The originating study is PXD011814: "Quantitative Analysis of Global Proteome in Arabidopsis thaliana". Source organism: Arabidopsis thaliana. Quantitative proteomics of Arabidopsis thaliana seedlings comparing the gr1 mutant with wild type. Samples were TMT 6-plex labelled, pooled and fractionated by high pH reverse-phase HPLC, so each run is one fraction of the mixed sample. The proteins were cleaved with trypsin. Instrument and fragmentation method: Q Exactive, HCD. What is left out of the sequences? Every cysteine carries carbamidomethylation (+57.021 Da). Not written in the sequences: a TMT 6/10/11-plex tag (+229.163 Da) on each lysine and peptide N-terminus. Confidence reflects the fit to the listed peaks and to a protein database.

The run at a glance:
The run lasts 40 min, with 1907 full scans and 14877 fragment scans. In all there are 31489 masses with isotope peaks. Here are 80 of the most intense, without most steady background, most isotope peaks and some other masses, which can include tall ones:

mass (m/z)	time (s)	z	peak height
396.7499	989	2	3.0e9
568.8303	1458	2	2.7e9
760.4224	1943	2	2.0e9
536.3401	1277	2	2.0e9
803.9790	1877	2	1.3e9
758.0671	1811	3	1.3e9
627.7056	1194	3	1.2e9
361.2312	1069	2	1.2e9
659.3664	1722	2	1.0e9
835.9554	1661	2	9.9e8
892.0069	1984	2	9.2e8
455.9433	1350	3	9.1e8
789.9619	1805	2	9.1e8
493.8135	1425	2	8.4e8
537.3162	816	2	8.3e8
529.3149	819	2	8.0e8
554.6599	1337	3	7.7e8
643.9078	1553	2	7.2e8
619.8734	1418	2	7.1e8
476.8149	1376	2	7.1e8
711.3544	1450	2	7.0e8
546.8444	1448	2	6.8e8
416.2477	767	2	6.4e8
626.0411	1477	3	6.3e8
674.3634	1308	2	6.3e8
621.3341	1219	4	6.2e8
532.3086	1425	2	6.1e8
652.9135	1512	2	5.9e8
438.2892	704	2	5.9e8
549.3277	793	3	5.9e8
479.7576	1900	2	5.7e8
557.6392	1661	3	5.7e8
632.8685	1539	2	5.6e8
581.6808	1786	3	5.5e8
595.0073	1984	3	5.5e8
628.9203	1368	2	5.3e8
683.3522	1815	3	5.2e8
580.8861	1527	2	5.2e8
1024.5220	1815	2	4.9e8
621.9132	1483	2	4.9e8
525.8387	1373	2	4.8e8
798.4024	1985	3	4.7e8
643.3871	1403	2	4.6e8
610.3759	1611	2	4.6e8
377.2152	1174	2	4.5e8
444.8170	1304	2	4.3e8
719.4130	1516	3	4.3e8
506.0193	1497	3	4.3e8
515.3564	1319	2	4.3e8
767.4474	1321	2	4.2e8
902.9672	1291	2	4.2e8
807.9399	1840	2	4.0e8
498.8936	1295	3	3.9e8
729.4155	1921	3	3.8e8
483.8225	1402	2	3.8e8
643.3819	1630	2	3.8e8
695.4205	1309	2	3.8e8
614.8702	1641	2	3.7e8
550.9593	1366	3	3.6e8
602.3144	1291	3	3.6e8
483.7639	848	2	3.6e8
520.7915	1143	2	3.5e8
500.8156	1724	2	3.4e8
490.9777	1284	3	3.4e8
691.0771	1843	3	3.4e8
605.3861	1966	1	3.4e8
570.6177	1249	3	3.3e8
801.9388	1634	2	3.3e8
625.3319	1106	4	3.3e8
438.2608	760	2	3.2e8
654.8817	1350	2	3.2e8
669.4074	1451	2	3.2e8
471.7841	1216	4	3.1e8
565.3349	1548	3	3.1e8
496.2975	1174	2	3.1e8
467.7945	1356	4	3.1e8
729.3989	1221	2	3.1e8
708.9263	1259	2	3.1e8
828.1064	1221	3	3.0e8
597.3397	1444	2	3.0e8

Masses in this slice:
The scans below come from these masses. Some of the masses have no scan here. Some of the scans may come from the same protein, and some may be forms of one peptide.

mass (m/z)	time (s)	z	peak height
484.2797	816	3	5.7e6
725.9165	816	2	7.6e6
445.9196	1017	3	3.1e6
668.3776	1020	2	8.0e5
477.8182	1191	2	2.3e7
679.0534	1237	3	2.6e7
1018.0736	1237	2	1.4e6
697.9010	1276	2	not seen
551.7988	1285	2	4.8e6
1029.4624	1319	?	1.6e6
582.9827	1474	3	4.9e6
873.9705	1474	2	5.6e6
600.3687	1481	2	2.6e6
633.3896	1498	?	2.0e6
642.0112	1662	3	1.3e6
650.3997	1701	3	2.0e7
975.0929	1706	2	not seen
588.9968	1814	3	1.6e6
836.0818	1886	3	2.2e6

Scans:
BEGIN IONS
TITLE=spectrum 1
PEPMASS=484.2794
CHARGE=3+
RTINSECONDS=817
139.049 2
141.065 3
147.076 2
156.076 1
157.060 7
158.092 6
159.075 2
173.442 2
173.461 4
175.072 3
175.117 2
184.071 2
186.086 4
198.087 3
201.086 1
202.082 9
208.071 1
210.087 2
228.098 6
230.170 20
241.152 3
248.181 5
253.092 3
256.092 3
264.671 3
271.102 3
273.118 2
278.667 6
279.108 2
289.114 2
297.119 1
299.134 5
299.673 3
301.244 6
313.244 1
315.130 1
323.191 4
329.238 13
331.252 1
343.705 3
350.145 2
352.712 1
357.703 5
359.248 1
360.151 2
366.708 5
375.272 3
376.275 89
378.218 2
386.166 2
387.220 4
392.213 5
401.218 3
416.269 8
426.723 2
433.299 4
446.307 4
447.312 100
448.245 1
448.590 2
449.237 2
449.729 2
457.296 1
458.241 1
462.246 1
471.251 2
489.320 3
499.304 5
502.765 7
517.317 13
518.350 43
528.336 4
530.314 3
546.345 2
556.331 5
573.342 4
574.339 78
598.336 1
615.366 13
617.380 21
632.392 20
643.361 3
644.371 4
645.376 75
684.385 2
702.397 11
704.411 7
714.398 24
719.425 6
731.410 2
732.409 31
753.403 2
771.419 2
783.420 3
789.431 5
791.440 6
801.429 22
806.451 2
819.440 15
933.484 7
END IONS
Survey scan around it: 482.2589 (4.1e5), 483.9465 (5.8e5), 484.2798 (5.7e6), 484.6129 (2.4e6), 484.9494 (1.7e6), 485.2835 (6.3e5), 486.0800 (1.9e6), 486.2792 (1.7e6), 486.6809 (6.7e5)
Best hit: VSTGASSNAAK [99%]
Protein: Biotin carboxyl carrier protein of acetyl-CoA carboxylase 1, chloroplastic (BCCP1, Q42533)
Matched peaks: 141.07 -> internal TG-H2O, 147.08 -> internal SS-CO, 157.06 -> internal SS-H2O, 158.09 -> internal NA-CO, 159.08 -> internal TG, 175.07 -> internal SS, 184.07 -> internal SN-H2O, 186.09 -> internal NA, 202.08 -> internal SN, 230.17 -> intact tag, 271.10 -> internal SSN-H2O, 273.12 -> internal SNA, 289.11 -> internal SSN, 301.24 -> a1, 329.24 -> b1, 359.25 -> y1-NH3, 360.15 -> internal ASSN, 376.28 -> y1, 416.27 -> b2, 447.31 -> y2, 489.32 -> a3, 499.30 -> b3-H2O, 517.32 -> b3, 518.35 -> y3, 546.35 -> a4, 556.33 -> b4-H2O, 574.34 -> b4, 615.37 -> y4-NH3, 617.38 -> a5, 632.39 -> y4, 645.38 -> b5, 702.40 -> y5-NH3, 704.41 -> a6, 714.40 -> b6-H2O, 719.43 -> y5, 732.41 -> b6, 789.43 -> y6-NH3, 791.44 -> a7, 801.43 -> b7-H2O, 806.45 -> y6, 819.44 -> b7, 933.48 -> b8

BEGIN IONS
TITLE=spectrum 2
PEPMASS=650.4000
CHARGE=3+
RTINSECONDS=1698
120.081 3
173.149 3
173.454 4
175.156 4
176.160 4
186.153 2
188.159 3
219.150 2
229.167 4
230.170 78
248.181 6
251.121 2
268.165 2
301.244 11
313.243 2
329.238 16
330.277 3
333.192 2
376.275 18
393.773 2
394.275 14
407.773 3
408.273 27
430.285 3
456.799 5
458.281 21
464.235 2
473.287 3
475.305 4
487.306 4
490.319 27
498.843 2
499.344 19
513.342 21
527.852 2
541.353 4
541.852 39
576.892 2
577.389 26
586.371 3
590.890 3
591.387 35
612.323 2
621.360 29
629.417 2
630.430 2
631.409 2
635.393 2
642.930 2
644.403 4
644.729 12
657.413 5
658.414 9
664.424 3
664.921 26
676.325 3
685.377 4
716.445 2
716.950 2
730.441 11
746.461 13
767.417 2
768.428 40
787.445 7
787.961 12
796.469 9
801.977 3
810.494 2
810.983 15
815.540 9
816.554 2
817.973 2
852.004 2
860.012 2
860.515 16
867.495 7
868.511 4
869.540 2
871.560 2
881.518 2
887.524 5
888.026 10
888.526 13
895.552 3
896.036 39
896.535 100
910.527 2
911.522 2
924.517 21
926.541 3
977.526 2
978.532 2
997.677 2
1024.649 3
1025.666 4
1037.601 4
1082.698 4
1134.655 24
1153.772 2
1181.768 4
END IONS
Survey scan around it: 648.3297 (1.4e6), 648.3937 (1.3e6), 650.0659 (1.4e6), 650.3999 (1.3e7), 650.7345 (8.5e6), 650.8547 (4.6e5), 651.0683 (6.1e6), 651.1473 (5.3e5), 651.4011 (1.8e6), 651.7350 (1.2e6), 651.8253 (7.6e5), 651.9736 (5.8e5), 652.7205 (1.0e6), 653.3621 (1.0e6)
Best hit: VEKPLGVFMNK [99%]
Protein: 4-alpha-glucanotransferase DPE2 (DPE2, Q8RXD9)
Matched peaks: 120.08 -> immonium F, 230.17 -> intact tag, 268.17 -> internal PLG, 301.24 -> a1, 329.24 -> b1, 376.28 -> y1, 408.27 -> b3²⁺, 430.29 -> a2, 456.80 -> b4²⁺, 458.28 -> b2, 473.29 -> y2-NH3, 487.31 -> internal EK, 490.32 -> y2, 513.34 -> b5²⁺, 541.85 -> b6²⁺, 591.39 -> b7²⁺, 621.36 -> y3, 644.40 -> prec-H2O³⁺, 644.73 -> prec-NH3³⁺, 664.92 -> b8²⁺, 730.44 -> b9²⁺, 746.46 -> y9²⁺, 768.43 -> y4, 801.98 -> y10-H2O²⁺, 810.98 -> y10²⁺, 815.54 -> b3, 867.50 -> y5, 924.52 -> y6, 1037.60 -> y7, 1082.70 -> b6, 1134.66 -> y8, 1153.77 -> a7, 1181.77 -> b7

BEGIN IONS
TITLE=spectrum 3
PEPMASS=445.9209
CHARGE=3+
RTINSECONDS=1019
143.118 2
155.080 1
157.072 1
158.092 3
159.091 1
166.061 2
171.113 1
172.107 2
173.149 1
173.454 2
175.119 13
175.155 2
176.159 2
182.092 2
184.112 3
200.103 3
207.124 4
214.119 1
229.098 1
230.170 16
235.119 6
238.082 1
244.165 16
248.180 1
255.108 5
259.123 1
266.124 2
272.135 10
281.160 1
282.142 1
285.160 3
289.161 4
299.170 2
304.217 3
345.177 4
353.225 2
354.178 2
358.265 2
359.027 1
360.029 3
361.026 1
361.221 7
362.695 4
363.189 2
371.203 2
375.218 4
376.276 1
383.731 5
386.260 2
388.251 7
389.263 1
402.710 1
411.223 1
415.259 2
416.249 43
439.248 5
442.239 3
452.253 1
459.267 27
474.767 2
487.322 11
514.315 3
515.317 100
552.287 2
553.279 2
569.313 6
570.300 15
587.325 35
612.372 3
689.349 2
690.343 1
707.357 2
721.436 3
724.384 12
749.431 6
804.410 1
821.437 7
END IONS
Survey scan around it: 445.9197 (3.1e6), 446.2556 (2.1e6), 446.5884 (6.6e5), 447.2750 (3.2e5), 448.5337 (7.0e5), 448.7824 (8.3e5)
Best hit: WVPHQAVNR [99%]
Protein: Isoleucine--tRNA ligase, chloroplastic/mitochondrial (OVA2, Q8RXK8)
Matched peaks: 143.12 -> internal AV-CO, 158.09 -> y1-NH3, 159.09 -> immonium W, 171.11 -> internal AV, 172.11 -> internal QA-CO, 175.12 -> y1, 200.10 -> internal QA, 207.12 -> internal PH-CO, 214.12 -> internal VN, 230.17 -> intact tag, 235.12 -> internal PH, 266.12 -> internal HQ, 272.14 -> y2-NH3, 289.16 -> y2, 299.17 -> internal QAV, 362.70 -> y6²⁺, 371.20 -> y3-NH3, 375.22 -> b4²⁺, 388.25 -> a1, 402.71 -> y7-NH3²⁺, 411.22 -> y7²⁺, 416.25 -> b1, 439.25 -> b5²⁺, 442.24 -> y4-NH3, 459.27 -> y4, 474.77 -> b6²⁺, 487.32 -> a2, 515.32 -> b2, 570.30 -> y5-NH3, 587.33 -> y5, 612.37 -> b3, 707.36 -> y6-NH3, 721.44 -> a4, 724.38 -> y6, 749.43 -> b4, 804.41 -> y7-NH3, 821.44 -> y7

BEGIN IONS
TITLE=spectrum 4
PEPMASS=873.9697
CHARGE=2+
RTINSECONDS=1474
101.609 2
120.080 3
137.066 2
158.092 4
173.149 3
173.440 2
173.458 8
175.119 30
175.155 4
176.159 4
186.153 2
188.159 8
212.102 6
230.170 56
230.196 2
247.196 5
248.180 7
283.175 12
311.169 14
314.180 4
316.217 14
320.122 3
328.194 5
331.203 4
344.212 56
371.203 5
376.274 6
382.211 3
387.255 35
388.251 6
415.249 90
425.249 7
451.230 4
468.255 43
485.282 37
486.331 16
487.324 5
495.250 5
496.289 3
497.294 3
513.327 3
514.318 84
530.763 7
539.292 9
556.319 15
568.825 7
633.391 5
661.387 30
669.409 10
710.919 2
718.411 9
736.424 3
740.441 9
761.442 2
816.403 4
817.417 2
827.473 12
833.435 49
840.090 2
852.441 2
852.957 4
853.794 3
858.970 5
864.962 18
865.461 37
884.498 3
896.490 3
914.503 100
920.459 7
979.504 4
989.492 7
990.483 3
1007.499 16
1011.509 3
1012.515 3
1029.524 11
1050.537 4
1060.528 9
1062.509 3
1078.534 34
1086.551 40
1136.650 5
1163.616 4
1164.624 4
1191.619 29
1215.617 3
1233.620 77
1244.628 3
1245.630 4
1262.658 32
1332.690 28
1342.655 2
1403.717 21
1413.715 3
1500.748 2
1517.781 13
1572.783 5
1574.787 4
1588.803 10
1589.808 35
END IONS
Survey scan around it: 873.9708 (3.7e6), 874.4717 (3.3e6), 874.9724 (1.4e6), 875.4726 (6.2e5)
Best hit: NAVFGDSSALAPGGVR [99%]
Protein: Serine hydroxymethyltransferase 4 (SHM4, O23254)
Matched peaks: 120.08 -> immonium F, 158.09 -> y1-NH3, 175.12 -> y1, 212.10 -> internal PGG, 230.17 -> intact tag, 311.17 -> internal PGGV, 314.18 -> y3-NH3, 316.22 -> a1, 320.12 -> internal FGD, 344.21 -> b1, 371.20 -> y4-NH3, 387.26 -> a2, 415.25 -> b2, 468.26 -> y5-NH3, 485.28 -> y5, 497.29 -> b3-NH3, 514.32 -> b3, 539.29 -> y6-NH3, 556.32 -> y6, 633.39 -> a4, 661.39 -> b4, 669.41 -> y7, 718.41 -> b5, 740.44 -> y8, 816.40 -> b6-NH3, 827.47 -> y9, 833.44 -> b6, 864.96 -> prec-H2O²⁺, 865.46 -> prec-NH3²⁺, 896.49 -> y10-H2O, 914.50 -> y10, 920.46 -> b7, 979.50 -> a8, 989.49 -> b8-H2O, 1007.50 -> b8, 1029.52 -> y11, 1050.54 -> a9, 1060.53 -> b9-H2O, 1078.53 -> b9, 1086.55 -> y12, 1163.62 -> a10, 1164.62 -> a10 M+1, 1191.62 -> b10, 1215.62 -> y13-H2O, 1233.62 -> y13, 1245.63 -> b11-NH3, 1262.66 -> b11, 1332.69 -> y14, 1403.72 -> y15

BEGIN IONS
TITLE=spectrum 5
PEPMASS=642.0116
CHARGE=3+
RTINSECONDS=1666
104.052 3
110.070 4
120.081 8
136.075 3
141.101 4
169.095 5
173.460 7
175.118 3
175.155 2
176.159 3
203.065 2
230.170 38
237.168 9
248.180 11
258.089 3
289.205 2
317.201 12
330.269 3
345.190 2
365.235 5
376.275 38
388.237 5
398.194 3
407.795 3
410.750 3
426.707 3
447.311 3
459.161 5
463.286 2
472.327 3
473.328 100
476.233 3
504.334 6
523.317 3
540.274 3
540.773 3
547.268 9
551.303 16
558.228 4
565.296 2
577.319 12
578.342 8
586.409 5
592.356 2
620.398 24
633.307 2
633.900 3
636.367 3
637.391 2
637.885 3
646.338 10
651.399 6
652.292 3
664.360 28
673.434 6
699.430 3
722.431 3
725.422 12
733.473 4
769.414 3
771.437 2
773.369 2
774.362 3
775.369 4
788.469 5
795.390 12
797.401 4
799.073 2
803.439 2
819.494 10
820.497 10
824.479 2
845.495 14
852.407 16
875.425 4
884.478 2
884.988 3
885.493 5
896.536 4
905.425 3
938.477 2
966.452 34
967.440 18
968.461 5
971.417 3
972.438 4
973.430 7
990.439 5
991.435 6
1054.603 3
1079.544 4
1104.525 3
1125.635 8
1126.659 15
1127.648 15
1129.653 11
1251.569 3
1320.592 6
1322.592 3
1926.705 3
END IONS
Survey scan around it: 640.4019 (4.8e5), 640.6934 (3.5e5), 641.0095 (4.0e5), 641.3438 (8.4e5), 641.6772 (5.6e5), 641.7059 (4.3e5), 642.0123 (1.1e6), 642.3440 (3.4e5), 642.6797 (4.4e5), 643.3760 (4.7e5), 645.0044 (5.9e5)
Best hit: SPYSMGNLGDSLPK [99%]
Protein: Tetratricopeptide repeat (TPR)-like superfamily protein (At3g16760, A0A654F7W2)
Matched peaks: 104.05 -> immonium M, 136.08 -> immonium Y, 203.07 -> internal DS, 230.17 -> intact tag, 237.17 -> y2²⁺, 289.21 -> a1, 317.20 -> b1, 376.28 -> y1, 473.33 -> y2, 577.32 -> b3, 586.41 -> y3, 646.34 -> b4-H2O, 664.36 -> b4, 673.43 -> y4, 771.44 -> y5-NH3, 788.47 -> y5, 795.39 -> b5, 845.50 -> y6, 852.41 -> b6, 966.45 -> b7, 1054.60 -> y8-H2O, 1079.54 -> b8, 1129.65 -> y9, 1251.57 -> b10, 1320.59 -> b11-H2O

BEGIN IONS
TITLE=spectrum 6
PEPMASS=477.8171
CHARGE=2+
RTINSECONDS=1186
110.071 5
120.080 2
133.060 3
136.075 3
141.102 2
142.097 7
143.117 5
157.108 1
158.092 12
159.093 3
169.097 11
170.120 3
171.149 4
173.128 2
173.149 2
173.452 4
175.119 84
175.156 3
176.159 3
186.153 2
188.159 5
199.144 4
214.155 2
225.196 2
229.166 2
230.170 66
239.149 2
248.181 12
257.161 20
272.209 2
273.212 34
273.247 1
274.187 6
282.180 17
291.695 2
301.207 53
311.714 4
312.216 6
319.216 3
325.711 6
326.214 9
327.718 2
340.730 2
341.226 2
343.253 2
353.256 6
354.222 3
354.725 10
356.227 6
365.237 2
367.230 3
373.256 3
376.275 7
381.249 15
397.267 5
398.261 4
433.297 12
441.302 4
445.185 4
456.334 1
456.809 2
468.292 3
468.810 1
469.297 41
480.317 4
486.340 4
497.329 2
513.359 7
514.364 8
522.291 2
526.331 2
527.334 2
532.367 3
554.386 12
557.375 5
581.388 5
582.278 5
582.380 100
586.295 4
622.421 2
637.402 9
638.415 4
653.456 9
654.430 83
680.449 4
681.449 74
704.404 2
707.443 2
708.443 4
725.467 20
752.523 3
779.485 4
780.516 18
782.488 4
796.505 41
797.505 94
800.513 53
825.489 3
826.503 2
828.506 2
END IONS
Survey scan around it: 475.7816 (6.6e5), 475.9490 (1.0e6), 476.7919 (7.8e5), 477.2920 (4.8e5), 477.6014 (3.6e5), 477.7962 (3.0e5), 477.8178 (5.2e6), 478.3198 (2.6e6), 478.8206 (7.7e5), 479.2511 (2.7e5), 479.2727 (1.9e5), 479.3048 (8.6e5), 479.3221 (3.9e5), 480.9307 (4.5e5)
Best hit: APALVVR [99%]
Protein: Uncharacterized protein (At5g62140, A0A654GDA3)
Matched peaks: 141.10 -> internal PA-CO, 157.11 -> y1-H2O, 158.09 -> y1-NH3, 169.10 -> internal PA, 171.15 -> internal VV-CO, 175.12 -> y1, 199.14 -> internal VV, 230.17 -> intact tag, 257.16 -> y2-NH3, 273.21 -> a1, 274.19 -> y2, 282.18 -> internal PAL, 301.21 -> b1, 327.72 -> y6²⁺, 356.23 -> y3-NH3, 373.26 -> y3, 381.25 -> internal PALV, 398.26 -> b2, 441.30 -> a3, 468.81 -> prec-H2O²⁺, 469.30 -> b3, 480.32 -> internal PALVV, 486.34 -> y4, 554.39 -> a4, 557.38 -> y5, 582.38 -> b4, 637.40 -> y6-NH3, 653.46 -> a5, 654.43 -> y6, 681.45 -> b5, 752.52 -> a6, 780.52 -> b6

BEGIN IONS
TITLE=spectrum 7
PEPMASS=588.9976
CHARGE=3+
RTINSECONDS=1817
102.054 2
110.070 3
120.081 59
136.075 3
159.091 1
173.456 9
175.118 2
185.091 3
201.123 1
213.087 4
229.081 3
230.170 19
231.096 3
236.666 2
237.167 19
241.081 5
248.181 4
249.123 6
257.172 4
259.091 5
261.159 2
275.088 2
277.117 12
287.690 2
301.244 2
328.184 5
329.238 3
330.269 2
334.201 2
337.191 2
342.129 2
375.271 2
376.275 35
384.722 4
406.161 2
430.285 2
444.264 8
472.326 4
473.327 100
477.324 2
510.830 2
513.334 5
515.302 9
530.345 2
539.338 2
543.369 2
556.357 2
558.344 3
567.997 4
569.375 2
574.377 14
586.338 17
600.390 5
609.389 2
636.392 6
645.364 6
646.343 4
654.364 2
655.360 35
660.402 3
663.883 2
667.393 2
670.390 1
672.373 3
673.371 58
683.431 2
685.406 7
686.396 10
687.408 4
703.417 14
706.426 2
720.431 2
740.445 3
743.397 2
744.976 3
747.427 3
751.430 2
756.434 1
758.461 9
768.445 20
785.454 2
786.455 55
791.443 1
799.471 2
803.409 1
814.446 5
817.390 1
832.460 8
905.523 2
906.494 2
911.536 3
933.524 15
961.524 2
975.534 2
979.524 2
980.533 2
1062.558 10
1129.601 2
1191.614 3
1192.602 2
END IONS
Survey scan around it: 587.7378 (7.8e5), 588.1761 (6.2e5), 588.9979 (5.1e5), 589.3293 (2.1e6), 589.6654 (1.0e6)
Best hit: VDAASLFEETPK [99%]
Protein: DUF7081 domain-containing protein (At3g22520, A0A5S9XF08)
Matched peaks: 102.05 -> immonium E, 120.08 -> immonium F, 201.12 -> internal SL, 213.09 -> internal ET-H2O, 230.17 -> intact tag, 231.10 -> internal ET, 237.17 -> y2²⁺, 241.08 -> internal EE-H2O, 249.12 -> internal FE-CO, 259.09 -> internal EE, 261.16 -> internal LF, 277.12 -> internal FE, 287.69 -> y3²⁺, 301.24 -> a1, 329.24 -> b1, 376.28 -> y1, 406.16 -> internal FEE, 444.26 -> b2, 473.33 -> y2, 515.30 -> b3, 558.34 -> a4, 574.38 -> y3, 586.34 -> b4, 655.36 -> b5-H2O, 673.37 -> b5, 685.41 -> y4-H2O, 686.40 -> y4-NH3, 703.42 -> y4, 758.46 -> a6, 768.45 -> b6-H2O, 786.46 -> b6, 814.45 -> y5-H2O, 832.46 -> y5, 905.52 -> a7, 933.52 -> b7, 961.52 -> y6-H2O, 979.52 -> y6, 980.53 -> y6 M+1, 1062.56 -> b8, 1191.61 -> b9

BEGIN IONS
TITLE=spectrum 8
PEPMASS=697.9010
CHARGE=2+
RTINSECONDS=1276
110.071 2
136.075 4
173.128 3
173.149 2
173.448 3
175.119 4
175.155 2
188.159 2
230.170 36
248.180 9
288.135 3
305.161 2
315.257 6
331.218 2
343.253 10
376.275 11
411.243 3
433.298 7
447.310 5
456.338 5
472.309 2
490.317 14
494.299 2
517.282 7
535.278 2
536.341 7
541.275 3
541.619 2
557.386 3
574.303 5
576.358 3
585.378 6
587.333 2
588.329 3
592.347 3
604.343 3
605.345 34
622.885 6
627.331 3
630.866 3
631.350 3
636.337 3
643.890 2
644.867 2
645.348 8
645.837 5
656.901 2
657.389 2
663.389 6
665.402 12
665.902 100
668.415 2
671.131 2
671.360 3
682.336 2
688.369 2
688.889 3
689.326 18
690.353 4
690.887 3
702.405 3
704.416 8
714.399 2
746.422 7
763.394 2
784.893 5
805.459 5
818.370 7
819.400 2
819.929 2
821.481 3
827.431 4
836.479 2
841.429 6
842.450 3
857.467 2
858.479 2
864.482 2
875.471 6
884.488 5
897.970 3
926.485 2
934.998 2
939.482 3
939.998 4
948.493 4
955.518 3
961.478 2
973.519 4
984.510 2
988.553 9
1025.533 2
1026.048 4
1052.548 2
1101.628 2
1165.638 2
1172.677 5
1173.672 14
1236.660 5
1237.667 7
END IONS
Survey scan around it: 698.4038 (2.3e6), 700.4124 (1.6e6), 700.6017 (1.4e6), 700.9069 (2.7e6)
Best hit: LLEM(+15.99)SEAK [90%]
Protein: Isoleucine--tRNA ligase, chloroplastic/mitochondrial (OVA2, Q8RXK8)
Matched peaks: 230.17 -> intact tag, 315.26 -> a1, 343.25 -> b1, 376.28 -> y1, 447.31 -> y2, 456.34 -> b2, 557.39 -> a3, 576.36 -> y3, 585.38 -> b3, 663.39 -> y4, 665.90 -> prec-CH4SO²⁺, 668.42 -> b4-CH4SO, 688.89 -> prec-H2O²⁺, 714.40 -> b4-H2O, 746.42 -> y5-CH4SO, 875.47 -> y6-CH4SO, 884.49 -> b6-CH4SO, 948.49 -> b6, 988.55 -> y7-CH4SO, 1052.55 -> y7

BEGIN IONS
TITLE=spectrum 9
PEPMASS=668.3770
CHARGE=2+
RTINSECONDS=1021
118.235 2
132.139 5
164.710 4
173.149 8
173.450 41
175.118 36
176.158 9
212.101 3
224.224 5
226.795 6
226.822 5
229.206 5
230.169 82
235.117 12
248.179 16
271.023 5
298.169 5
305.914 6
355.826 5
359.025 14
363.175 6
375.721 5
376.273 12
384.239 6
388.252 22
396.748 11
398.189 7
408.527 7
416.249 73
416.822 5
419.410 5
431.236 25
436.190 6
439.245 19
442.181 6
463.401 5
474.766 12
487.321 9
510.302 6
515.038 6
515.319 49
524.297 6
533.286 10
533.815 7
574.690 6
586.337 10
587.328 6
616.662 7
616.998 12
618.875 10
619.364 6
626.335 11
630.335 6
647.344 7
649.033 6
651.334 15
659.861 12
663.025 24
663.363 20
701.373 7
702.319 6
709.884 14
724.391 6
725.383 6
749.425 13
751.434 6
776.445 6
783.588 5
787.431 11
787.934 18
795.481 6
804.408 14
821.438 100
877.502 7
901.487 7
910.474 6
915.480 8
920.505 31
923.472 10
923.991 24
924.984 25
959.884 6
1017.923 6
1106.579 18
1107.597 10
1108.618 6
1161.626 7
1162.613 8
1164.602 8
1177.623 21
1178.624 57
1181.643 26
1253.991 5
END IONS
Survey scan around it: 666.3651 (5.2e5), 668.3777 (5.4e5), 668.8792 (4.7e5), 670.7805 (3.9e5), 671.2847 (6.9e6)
The same neutral mass as scan 3, in a different charge state and at about the same time. Recurring here: scan 3's b2, b4, b5²⁺, b6²⁺, y1, y5, y6 and y7.
Best hit: WVPHQAVNR [99%]
Protein: Isoleucine--tRNA ligase, chloroplastic/mitochondrial (OVA2, Q8RXK8)
Matched peaks: 175.12 -> y1, 230.17 -> intact tag, 363.18 -> internal PHQ, 388.25 -> a1, 416.25 -> b1, 439.25 -> b5²⁺, 474.77 -> b6²⁺, 487.32 -> a2, 515.32 -> b2, 524.30 -> b7²⁺, 533.29 -> internal PHQAV, 587.33 -> y5, 659.86 -> prec-NH3²⁺, 724.39 -> y6, 749.43 -> b4, 804.41 -> y7-NH3, 821.44 -> y7, 877.50 -> b5, 920.51 -> y8, 1161.63 -> b8

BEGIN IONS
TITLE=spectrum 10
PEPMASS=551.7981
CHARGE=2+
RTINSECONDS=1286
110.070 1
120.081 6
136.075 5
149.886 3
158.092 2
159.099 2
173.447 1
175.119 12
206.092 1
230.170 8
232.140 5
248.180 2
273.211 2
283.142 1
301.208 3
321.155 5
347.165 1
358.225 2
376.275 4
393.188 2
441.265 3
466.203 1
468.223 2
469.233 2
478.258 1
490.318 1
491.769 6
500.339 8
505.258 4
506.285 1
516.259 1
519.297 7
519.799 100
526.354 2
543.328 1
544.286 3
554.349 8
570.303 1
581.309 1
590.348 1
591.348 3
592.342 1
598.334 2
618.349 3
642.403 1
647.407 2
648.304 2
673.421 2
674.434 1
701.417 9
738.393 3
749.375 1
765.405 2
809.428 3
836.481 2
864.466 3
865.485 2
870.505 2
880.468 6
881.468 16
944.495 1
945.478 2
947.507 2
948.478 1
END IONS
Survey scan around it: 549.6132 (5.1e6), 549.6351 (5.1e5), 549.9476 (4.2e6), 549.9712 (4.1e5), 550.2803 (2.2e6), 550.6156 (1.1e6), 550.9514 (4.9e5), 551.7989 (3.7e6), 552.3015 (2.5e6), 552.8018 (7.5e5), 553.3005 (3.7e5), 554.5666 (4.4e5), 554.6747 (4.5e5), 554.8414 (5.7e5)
Best hit: AGM(+15.99)IFYR [99%]
Protein: Serine hydroxymethyltransferase 4 (SHM4, O23254) (or a close relative)
Matched peaks: 120.08 -> immonium F, 136.08 -> immonium Y, 158.09 -> y1-NH3, 175.12 -> y1, 230.17 -> intact tag, 273.21 -> a1, 301.21 -> b1, 321.16 -> y2-NH3, 358.23 -> b2, 393.19 -> y6-NH3²⁺, 441.27 -> b3-CH4SO, 468.22 -> y3-NH3, 505.26 -> b3, 519.80 -> prec-CH4SO²⁺, 554.35 -> b4-CH4SO, 581.31 -> y4-NH3, 590.35 -> a4, 598.33 -> y4, 618.35 -> b4, 701.42 -> b5-CH4SO, 738.39 -> y6-CH4SO, 765.41 -> b5

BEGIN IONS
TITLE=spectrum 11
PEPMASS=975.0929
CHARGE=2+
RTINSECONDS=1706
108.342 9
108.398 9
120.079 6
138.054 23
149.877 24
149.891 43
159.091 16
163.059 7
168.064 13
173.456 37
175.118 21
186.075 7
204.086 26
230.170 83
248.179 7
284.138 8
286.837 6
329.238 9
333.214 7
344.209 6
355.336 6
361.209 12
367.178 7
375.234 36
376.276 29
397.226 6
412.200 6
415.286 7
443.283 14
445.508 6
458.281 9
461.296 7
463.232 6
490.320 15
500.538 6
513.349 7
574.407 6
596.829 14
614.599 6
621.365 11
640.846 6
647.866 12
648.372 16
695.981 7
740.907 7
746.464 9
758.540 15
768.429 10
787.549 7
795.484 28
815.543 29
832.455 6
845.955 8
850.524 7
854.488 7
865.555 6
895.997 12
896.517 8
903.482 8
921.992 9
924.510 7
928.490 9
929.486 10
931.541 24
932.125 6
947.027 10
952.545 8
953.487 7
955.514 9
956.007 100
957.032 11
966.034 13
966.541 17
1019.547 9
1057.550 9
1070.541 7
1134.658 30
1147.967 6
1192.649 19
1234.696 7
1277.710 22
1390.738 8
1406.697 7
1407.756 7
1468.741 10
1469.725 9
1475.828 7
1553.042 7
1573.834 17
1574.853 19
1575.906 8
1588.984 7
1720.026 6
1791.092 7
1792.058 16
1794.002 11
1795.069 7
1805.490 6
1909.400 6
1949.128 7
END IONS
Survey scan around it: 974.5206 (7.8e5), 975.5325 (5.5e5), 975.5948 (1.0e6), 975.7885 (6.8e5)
Same neutral mass as scan 2, in a different charge state and at about the same time. Shared peaks include that scan's b5²⁺, y1, y2, y3, y4, y6, y8 and y9²⁺.
Best hit: VEKPLGVFMNK [90%]
Protein: 4-alpha-glucanotransferase DPE2 (DPE2, Q8RXD9)
Matched peaks: 120.08 -> immonium F, 230.17 -> intact tag, 329.24 -> b1, 376.28 -> y1, 458.28 -> b2, 490.32 -> y2, 513.35 -> b5²⁺, 621.37 -> y3, 746.46 -> y9²⁺, 768.43 -> y4, 787.55 -> a3, 815.54 -> b3, 924.51 -> y6, 1134.66 -> y8

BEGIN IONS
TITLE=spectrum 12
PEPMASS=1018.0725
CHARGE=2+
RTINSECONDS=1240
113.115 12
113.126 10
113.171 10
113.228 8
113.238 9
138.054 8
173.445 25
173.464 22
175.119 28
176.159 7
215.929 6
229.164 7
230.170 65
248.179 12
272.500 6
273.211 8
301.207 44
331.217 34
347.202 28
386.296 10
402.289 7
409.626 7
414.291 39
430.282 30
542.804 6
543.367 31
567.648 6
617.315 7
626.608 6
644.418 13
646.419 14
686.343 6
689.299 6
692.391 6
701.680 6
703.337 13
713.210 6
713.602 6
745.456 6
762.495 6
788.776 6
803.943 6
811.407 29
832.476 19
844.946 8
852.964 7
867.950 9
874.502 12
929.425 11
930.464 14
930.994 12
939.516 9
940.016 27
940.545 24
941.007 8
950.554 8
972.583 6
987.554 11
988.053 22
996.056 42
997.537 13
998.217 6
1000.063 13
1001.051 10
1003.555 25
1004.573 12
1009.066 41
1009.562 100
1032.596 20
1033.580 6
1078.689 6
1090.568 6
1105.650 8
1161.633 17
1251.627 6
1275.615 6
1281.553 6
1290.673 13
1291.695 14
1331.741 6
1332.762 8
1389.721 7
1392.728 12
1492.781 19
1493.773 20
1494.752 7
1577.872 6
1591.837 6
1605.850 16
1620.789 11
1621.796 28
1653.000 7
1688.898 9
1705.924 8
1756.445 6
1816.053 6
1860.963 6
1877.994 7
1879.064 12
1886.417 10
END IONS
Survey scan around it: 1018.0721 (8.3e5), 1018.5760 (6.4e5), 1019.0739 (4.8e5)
Best hit: TVLTTEESIGENKR [99%]
Protein: Uncharacterized protein (At5g62140, A0A654GDA3)
Matched peaks: 175.12 -> y1, 230.17 -> intact tag, 331.22 -> b1, 402.29 -> a2, 430.28 -> b2, 543.37 -> b3, 644.42 -> b4, 646.42 -> y3, 745.46 -> b5, 832.48 -> y5, 852.96 -> y13²⁺, 874.50 -> b6, 1003.56 -> b7, 1009.07 -> prec-H2O²⁺, 1009.56 -> prec-NH3²⁺, 1032.60 -> y7, 1090.57 -> b8, 1161.63 -> y8, 1290.67 -> y9, 1389.72 -> b11, 1492.78 -> y11, 1493.77 -> y11 M+1, 1605.85 -> y12

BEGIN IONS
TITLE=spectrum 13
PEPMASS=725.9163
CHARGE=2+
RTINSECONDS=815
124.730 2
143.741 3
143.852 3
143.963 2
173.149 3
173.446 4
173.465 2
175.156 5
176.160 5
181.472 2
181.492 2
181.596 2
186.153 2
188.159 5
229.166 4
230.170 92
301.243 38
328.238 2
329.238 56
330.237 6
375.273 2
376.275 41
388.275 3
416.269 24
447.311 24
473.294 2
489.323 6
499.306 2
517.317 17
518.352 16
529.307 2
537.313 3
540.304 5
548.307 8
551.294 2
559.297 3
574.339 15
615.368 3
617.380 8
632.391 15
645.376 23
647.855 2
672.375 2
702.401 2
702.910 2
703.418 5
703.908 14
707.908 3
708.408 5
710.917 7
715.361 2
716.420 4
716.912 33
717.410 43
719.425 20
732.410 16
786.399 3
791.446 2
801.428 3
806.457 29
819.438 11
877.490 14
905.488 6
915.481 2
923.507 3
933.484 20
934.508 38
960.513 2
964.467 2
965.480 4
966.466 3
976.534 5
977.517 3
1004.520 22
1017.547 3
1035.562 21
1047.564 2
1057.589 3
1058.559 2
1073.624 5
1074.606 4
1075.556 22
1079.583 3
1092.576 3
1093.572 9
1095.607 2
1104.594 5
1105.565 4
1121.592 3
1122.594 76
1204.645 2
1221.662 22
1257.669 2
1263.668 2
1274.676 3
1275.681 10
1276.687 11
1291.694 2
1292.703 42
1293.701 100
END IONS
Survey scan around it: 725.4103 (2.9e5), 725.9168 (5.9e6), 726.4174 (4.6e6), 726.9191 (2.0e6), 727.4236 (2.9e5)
Same neutral mass as scan 1, at another charge and at about the same time. Recurring here: that scan's b7, b8, y1, y2, y3, y4, y5 and y6.
Best hit: VSTGASSNAAK [99%]
Protein: Biotin carboxyl carrier protein of acetyl-CoA carboxylase 1, chloroplastic (BCCP1, Q42533)
Matched peaks: 230.17 -> intact tag, 301.24 -> a1, 329.24 -> b1, 376.28 -> y1, 388.28 -> a2, 416.27 -> b2, 447.31 -> y2, 489.32 -> a3, 499.31 -> b3-H2O, 517.32 -> b3, 518.35 -> y3, 574.34 -> b4, 615.37 -> y4-NH3, 617.38 -> a5, 632.39 -> y4, 645.38 -> b5, 702.40 -> y5-NH3, 716.91 -> prec-H2O²⁺, 717.41 -> prec-H2O²⁺ M+1, 719.43 -> y5, 732.41 -> b6, 791.45 -> a7, 801.43 -> b7-H2O, 806.46 -> y6, 819.44 -> b7, 877.49 -> y7, 905.49 -> a8, 915.48 -> b8-H2O, 933.48 -> b8, 934.51 -> y8, 1004.52 -> b9, 1017.55 -> y9-H2O, 1035.56 -> y9, 1047.56 -> a10, 1075.56 -> b10, 1105.57 -> y10-NH3, 1122.59 -> y10

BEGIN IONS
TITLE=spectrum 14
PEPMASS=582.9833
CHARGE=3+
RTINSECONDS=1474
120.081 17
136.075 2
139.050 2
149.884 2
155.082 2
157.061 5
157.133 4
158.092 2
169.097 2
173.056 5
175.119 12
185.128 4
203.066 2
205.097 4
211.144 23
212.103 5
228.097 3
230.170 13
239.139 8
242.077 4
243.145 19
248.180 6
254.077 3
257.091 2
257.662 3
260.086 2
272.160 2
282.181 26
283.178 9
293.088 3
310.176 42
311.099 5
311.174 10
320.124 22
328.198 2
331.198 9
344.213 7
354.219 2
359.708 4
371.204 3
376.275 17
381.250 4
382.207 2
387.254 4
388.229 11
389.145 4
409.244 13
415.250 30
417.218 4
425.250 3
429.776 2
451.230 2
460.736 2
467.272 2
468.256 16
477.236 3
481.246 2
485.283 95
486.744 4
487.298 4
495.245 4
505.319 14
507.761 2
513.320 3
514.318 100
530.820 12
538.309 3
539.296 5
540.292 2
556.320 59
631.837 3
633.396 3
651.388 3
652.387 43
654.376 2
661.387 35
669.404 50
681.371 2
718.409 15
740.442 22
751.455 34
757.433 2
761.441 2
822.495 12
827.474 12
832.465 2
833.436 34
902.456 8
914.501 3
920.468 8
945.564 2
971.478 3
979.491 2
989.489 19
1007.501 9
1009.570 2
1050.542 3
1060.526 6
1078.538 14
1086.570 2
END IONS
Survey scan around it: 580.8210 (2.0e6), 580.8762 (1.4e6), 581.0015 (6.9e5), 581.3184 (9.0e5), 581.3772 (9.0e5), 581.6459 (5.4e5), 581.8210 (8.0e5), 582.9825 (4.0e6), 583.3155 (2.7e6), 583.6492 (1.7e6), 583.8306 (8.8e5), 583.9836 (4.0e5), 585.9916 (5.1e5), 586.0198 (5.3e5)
Same neutral mass as scan 4, in a different charge state and at about the same time. The peaks in common include that scan's b9, y1, y5, y6, y7, y8, y9 and y10.
Best hit: NAVFGDSSALAPGGVR [99%]
Protein: Serine hydroxymethyltransferase 4 (SHM4, O23254)
Matched peaks: 120.08 -> immonium F, 155.08 -> internal PG, 157.13 -> internal AL-CO, 158.09 -> y1-NH3, 169.10 -> internal AP, 173.06 -> internal GD, 175.12 -> y1, 185.13 -> internal AL, 203.07 -> internal DS, 205.10 -> internal FG, 212.10 -> internal PGG, 230.17 -> intact tag, 242.08 -> internal GDS-H2O, 243.15 -> y5²⁺, 260.09 -> internal GDS, 272.16 -> internal SAL, 282.18 -> internal LAP, 311.17 -> internal PGGV, 320.12 -> internal FGD, 344.21 -> b1, 371.20 -> y4-NH3, 387.25 -> a2, 388.23 -> y4, 415.25 -> b2, 468.26 -> y5-NH3, 485.28 -> y5, 514.32 -> b3, 539.30 -> y6-NH3, 556.32 -> y6, 633.40 -> a4, 661.39 -> b4, 669.40 -> y7, 718.41 -> b5, 740.44 -> y8, 827.47 -> y9, 833.44 -> b6, 902.46 -> b7-H2O, 914.50 -> y10, 920.47 -> b7, 989.49 -> b8-H2O, 1007.50 -> b8, 1050.54 -> a9, 1060.53 -> b9-H2O, 1078.54 -> b9

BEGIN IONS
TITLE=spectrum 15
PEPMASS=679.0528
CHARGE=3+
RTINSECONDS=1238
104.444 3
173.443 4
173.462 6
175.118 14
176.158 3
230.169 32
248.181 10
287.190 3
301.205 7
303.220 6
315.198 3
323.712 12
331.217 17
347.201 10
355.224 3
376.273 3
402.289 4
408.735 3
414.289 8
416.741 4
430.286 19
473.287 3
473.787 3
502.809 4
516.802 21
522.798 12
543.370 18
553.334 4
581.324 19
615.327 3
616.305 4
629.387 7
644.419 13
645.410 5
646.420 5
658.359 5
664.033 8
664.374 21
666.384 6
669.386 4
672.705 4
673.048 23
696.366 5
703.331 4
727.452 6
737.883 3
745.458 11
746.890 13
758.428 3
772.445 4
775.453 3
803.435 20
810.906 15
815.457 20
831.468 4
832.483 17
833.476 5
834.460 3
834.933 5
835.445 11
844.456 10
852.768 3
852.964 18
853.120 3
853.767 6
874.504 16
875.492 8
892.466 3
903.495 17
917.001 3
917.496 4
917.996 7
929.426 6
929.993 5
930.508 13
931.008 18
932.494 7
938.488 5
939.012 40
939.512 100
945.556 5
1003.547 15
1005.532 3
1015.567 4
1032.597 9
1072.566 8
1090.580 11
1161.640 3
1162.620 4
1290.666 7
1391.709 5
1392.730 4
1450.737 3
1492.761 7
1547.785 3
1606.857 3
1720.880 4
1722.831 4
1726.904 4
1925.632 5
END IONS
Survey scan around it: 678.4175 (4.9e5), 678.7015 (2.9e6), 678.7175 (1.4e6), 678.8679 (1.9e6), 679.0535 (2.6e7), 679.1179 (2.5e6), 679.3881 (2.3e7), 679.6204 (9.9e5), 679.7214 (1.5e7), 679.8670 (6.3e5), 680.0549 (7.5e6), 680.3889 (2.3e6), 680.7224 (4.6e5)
Same neutral mass as scan 12, at another charge and at about the same time. The peaks in common include that scan's y1, y3, y5, y7, y8, y9, y11 and y13²⁺.
Best hit: TVLTTEESIGENKR [99%]
Protein: Uncharacterized protein (At5g62140, A0A654GDA3)
Matched peaks: 175.12 -> y1, 230.17 -> intact tag, 303.22 -> a1, 315.20 -> y3-NH3²⁺, 323.71 -> y3²⁺, 331.22 -> b1, 402.29 -> a2, 416.74 -> y5²⁺, 430.29 -> b2, 473.29 -> y6²⁺, 473.79 -> y6²⁺ M+1, 516.80 -> y7²⁺, 543.37 -> b3, 581.32 -> y8²⁺, 629.39 -> y3-NH3, 644.42 -> b4, 646.42 -> y3, 673.05 -> prec-H2O³⁺, 696.37 -> y10²⁺, 727.45 -> b5-H2O, 737.88 -> y11-H2O²⁺, 745.46 -> b5, 746.89 -> y11²⁺, 758.43 -> y4-NH3, 775.45 -> y4, 803.44 -> y12²⁺, 815.46 -> y5-NH3, 832.48 -> y5, 844.46 -> y13-NH3²⁺, 852.96 -> y13²⁺, 874.50 -> b6, 931.01 -> b13²⁺, 945.56 -> y6, 1003.55 -> b7, 1015.57 -> y7-NH3, 1032.60 -> y7, 1072.57 -> b8-H2O, 1090.58 -> b8, 1161.64 -> y8, 1290.67 -> y9, 1391.71 -> y10, 1492.76 -> y11

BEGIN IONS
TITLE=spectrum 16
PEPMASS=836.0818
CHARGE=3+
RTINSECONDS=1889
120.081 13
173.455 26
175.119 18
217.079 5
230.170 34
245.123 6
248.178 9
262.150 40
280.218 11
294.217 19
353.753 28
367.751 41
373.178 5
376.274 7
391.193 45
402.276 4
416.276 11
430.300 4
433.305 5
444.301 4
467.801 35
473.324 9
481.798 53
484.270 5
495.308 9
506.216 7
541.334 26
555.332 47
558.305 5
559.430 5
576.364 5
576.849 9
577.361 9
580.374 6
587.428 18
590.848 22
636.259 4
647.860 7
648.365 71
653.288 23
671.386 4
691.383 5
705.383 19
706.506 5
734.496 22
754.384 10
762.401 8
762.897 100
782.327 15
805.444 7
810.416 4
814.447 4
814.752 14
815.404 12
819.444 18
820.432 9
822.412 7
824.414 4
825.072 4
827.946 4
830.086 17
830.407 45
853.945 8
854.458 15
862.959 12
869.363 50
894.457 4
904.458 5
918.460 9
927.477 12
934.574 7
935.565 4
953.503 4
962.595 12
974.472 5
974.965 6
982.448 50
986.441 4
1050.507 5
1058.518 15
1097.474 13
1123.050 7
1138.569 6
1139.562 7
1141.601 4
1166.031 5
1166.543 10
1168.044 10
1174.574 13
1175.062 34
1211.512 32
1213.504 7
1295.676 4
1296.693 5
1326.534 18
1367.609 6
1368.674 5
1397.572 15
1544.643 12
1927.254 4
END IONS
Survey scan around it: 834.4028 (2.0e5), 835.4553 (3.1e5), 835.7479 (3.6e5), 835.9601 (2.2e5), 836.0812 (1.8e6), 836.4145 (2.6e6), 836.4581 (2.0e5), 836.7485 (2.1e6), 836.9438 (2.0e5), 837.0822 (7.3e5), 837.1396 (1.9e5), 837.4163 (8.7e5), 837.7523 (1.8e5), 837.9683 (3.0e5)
Best hit: KFPMFADNDLSEFDESR [99%]
Protein: Tubulin gamma-2 chain (TUBG2, P38558) (or a close relative)
Matched peaks: 120.08 -> immonium F, 175.12 -> y1, 217.08 -> internal SE, 230.17 -> intact tag, 245.12 -> y2-NH3, 262.15 -> y2, 294.22 -> b1²⁺, 367.75 -> b2²⁺, 373.18 -> y3-H2O, 391.19 -> y3, 416.28 -> b3²⁺, 481.80 -> b4²⁺, 506.22 -> y4, 555.33 -> b5²⁺, 559.43 -> a1, 587.43 -> b1, 590.85 -> b6²⁺, 636.26 -> y5-NH3, 648.37 -> b7²⁺, 653.29 -> y5, 705.38 -> b8²⁺, 706.51 -> a2, 734.50 -> b2, 754.38 -> b9-NH3²⁺, 762.90 -> b9²⁺, 782.33 -> y6, 819.44 -> b10²⁺, 830.09 -> prec-H2O³⁺, 830.41 -> prec-NH3³⁺, 853.95 -> b11-H2O²⁺, 862.96 -> b11²⁺, 869.36 -> y7, 918.46 -> b12-H2O²⁺, 927.48 -> b12²⁺, 962.60 -> b4, 982.45 -> y8, 1058.52 -> b14²⁺, 1097.47 -> y9, 1123.05 -> b15²⁺, 1166.54 -> b16²⁺, 1211.51 -> y10, 1326.53 -> y11, 1397.57 -> y12, 1544.64 -> y13

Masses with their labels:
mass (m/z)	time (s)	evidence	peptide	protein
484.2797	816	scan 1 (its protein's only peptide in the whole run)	VSTGASSNAAK	BCCP1 (rests on one peptide)
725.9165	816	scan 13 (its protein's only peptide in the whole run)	VSTGASSNAAK	BCCP1 (rests on one peptide)
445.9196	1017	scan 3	WVPHQAVNR	OVA2
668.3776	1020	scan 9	WVPHQAVNR	OVA2
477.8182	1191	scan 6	APALVVR	Uncharacterized protein (A0A654GDA3)
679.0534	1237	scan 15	TVLTTEESIGENKR	Uncharacterized protein (A0A654GDA3)
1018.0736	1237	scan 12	TVLTTEESIGENKR	Uncharacterized protein (A0A654GDA3)
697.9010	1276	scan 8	LLEM(+15.99)SEAK	OVA2
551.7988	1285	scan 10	AGM(+15.99)IFYR	SHM4 (or a close relative)
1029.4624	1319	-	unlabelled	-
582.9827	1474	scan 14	NAVFGDSSALAPGGVR	SHM4
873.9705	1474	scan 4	NAVFGDSSALAPGGVR	SHM4
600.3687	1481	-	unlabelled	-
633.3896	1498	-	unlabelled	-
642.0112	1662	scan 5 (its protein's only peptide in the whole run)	SPYSMGNLGDSLPK	Tetratricopeptide repeat (TPR)-like superfamily protein (A0A654F7W2) (rests on one peptide)
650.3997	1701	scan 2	VEKPLGVFMNK	DPE2
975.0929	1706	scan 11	VEKPLGVFMNK	DPE2
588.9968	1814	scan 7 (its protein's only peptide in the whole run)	VDAASLFEETPK	DUF7081 domain-containing protein (A0A5S9XF08) (rests on one peptide)
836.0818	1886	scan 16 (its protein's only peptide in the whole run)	KFPMFADNDLSEFDESR	TUBG2 (or a close relative) (rests on one peptide)

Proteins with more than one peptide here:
- Scans 3, 8 and 9: 2 peptides of Isoleucine--tRNA ligase, chloroplastic/mitochondrial (OVA2, Q8RXK8). These scans cover residues 562-570 and 989-996 of its 1093 residues.
- Scans 4, 10 and 14: 2 peptides of Serine hydroxymethyltransferase 4 (SHM4, O23254). These scans cover residues 251-257 and 374-389 of its 471 residues. 1 of the peptides could also come from a close relative.
- Scans 6, 12 and 15: 2 peptides of Uncharacterized protein (At5g62140, A0A654GDA3). These scans cover residues 168-188 of its 241 residues.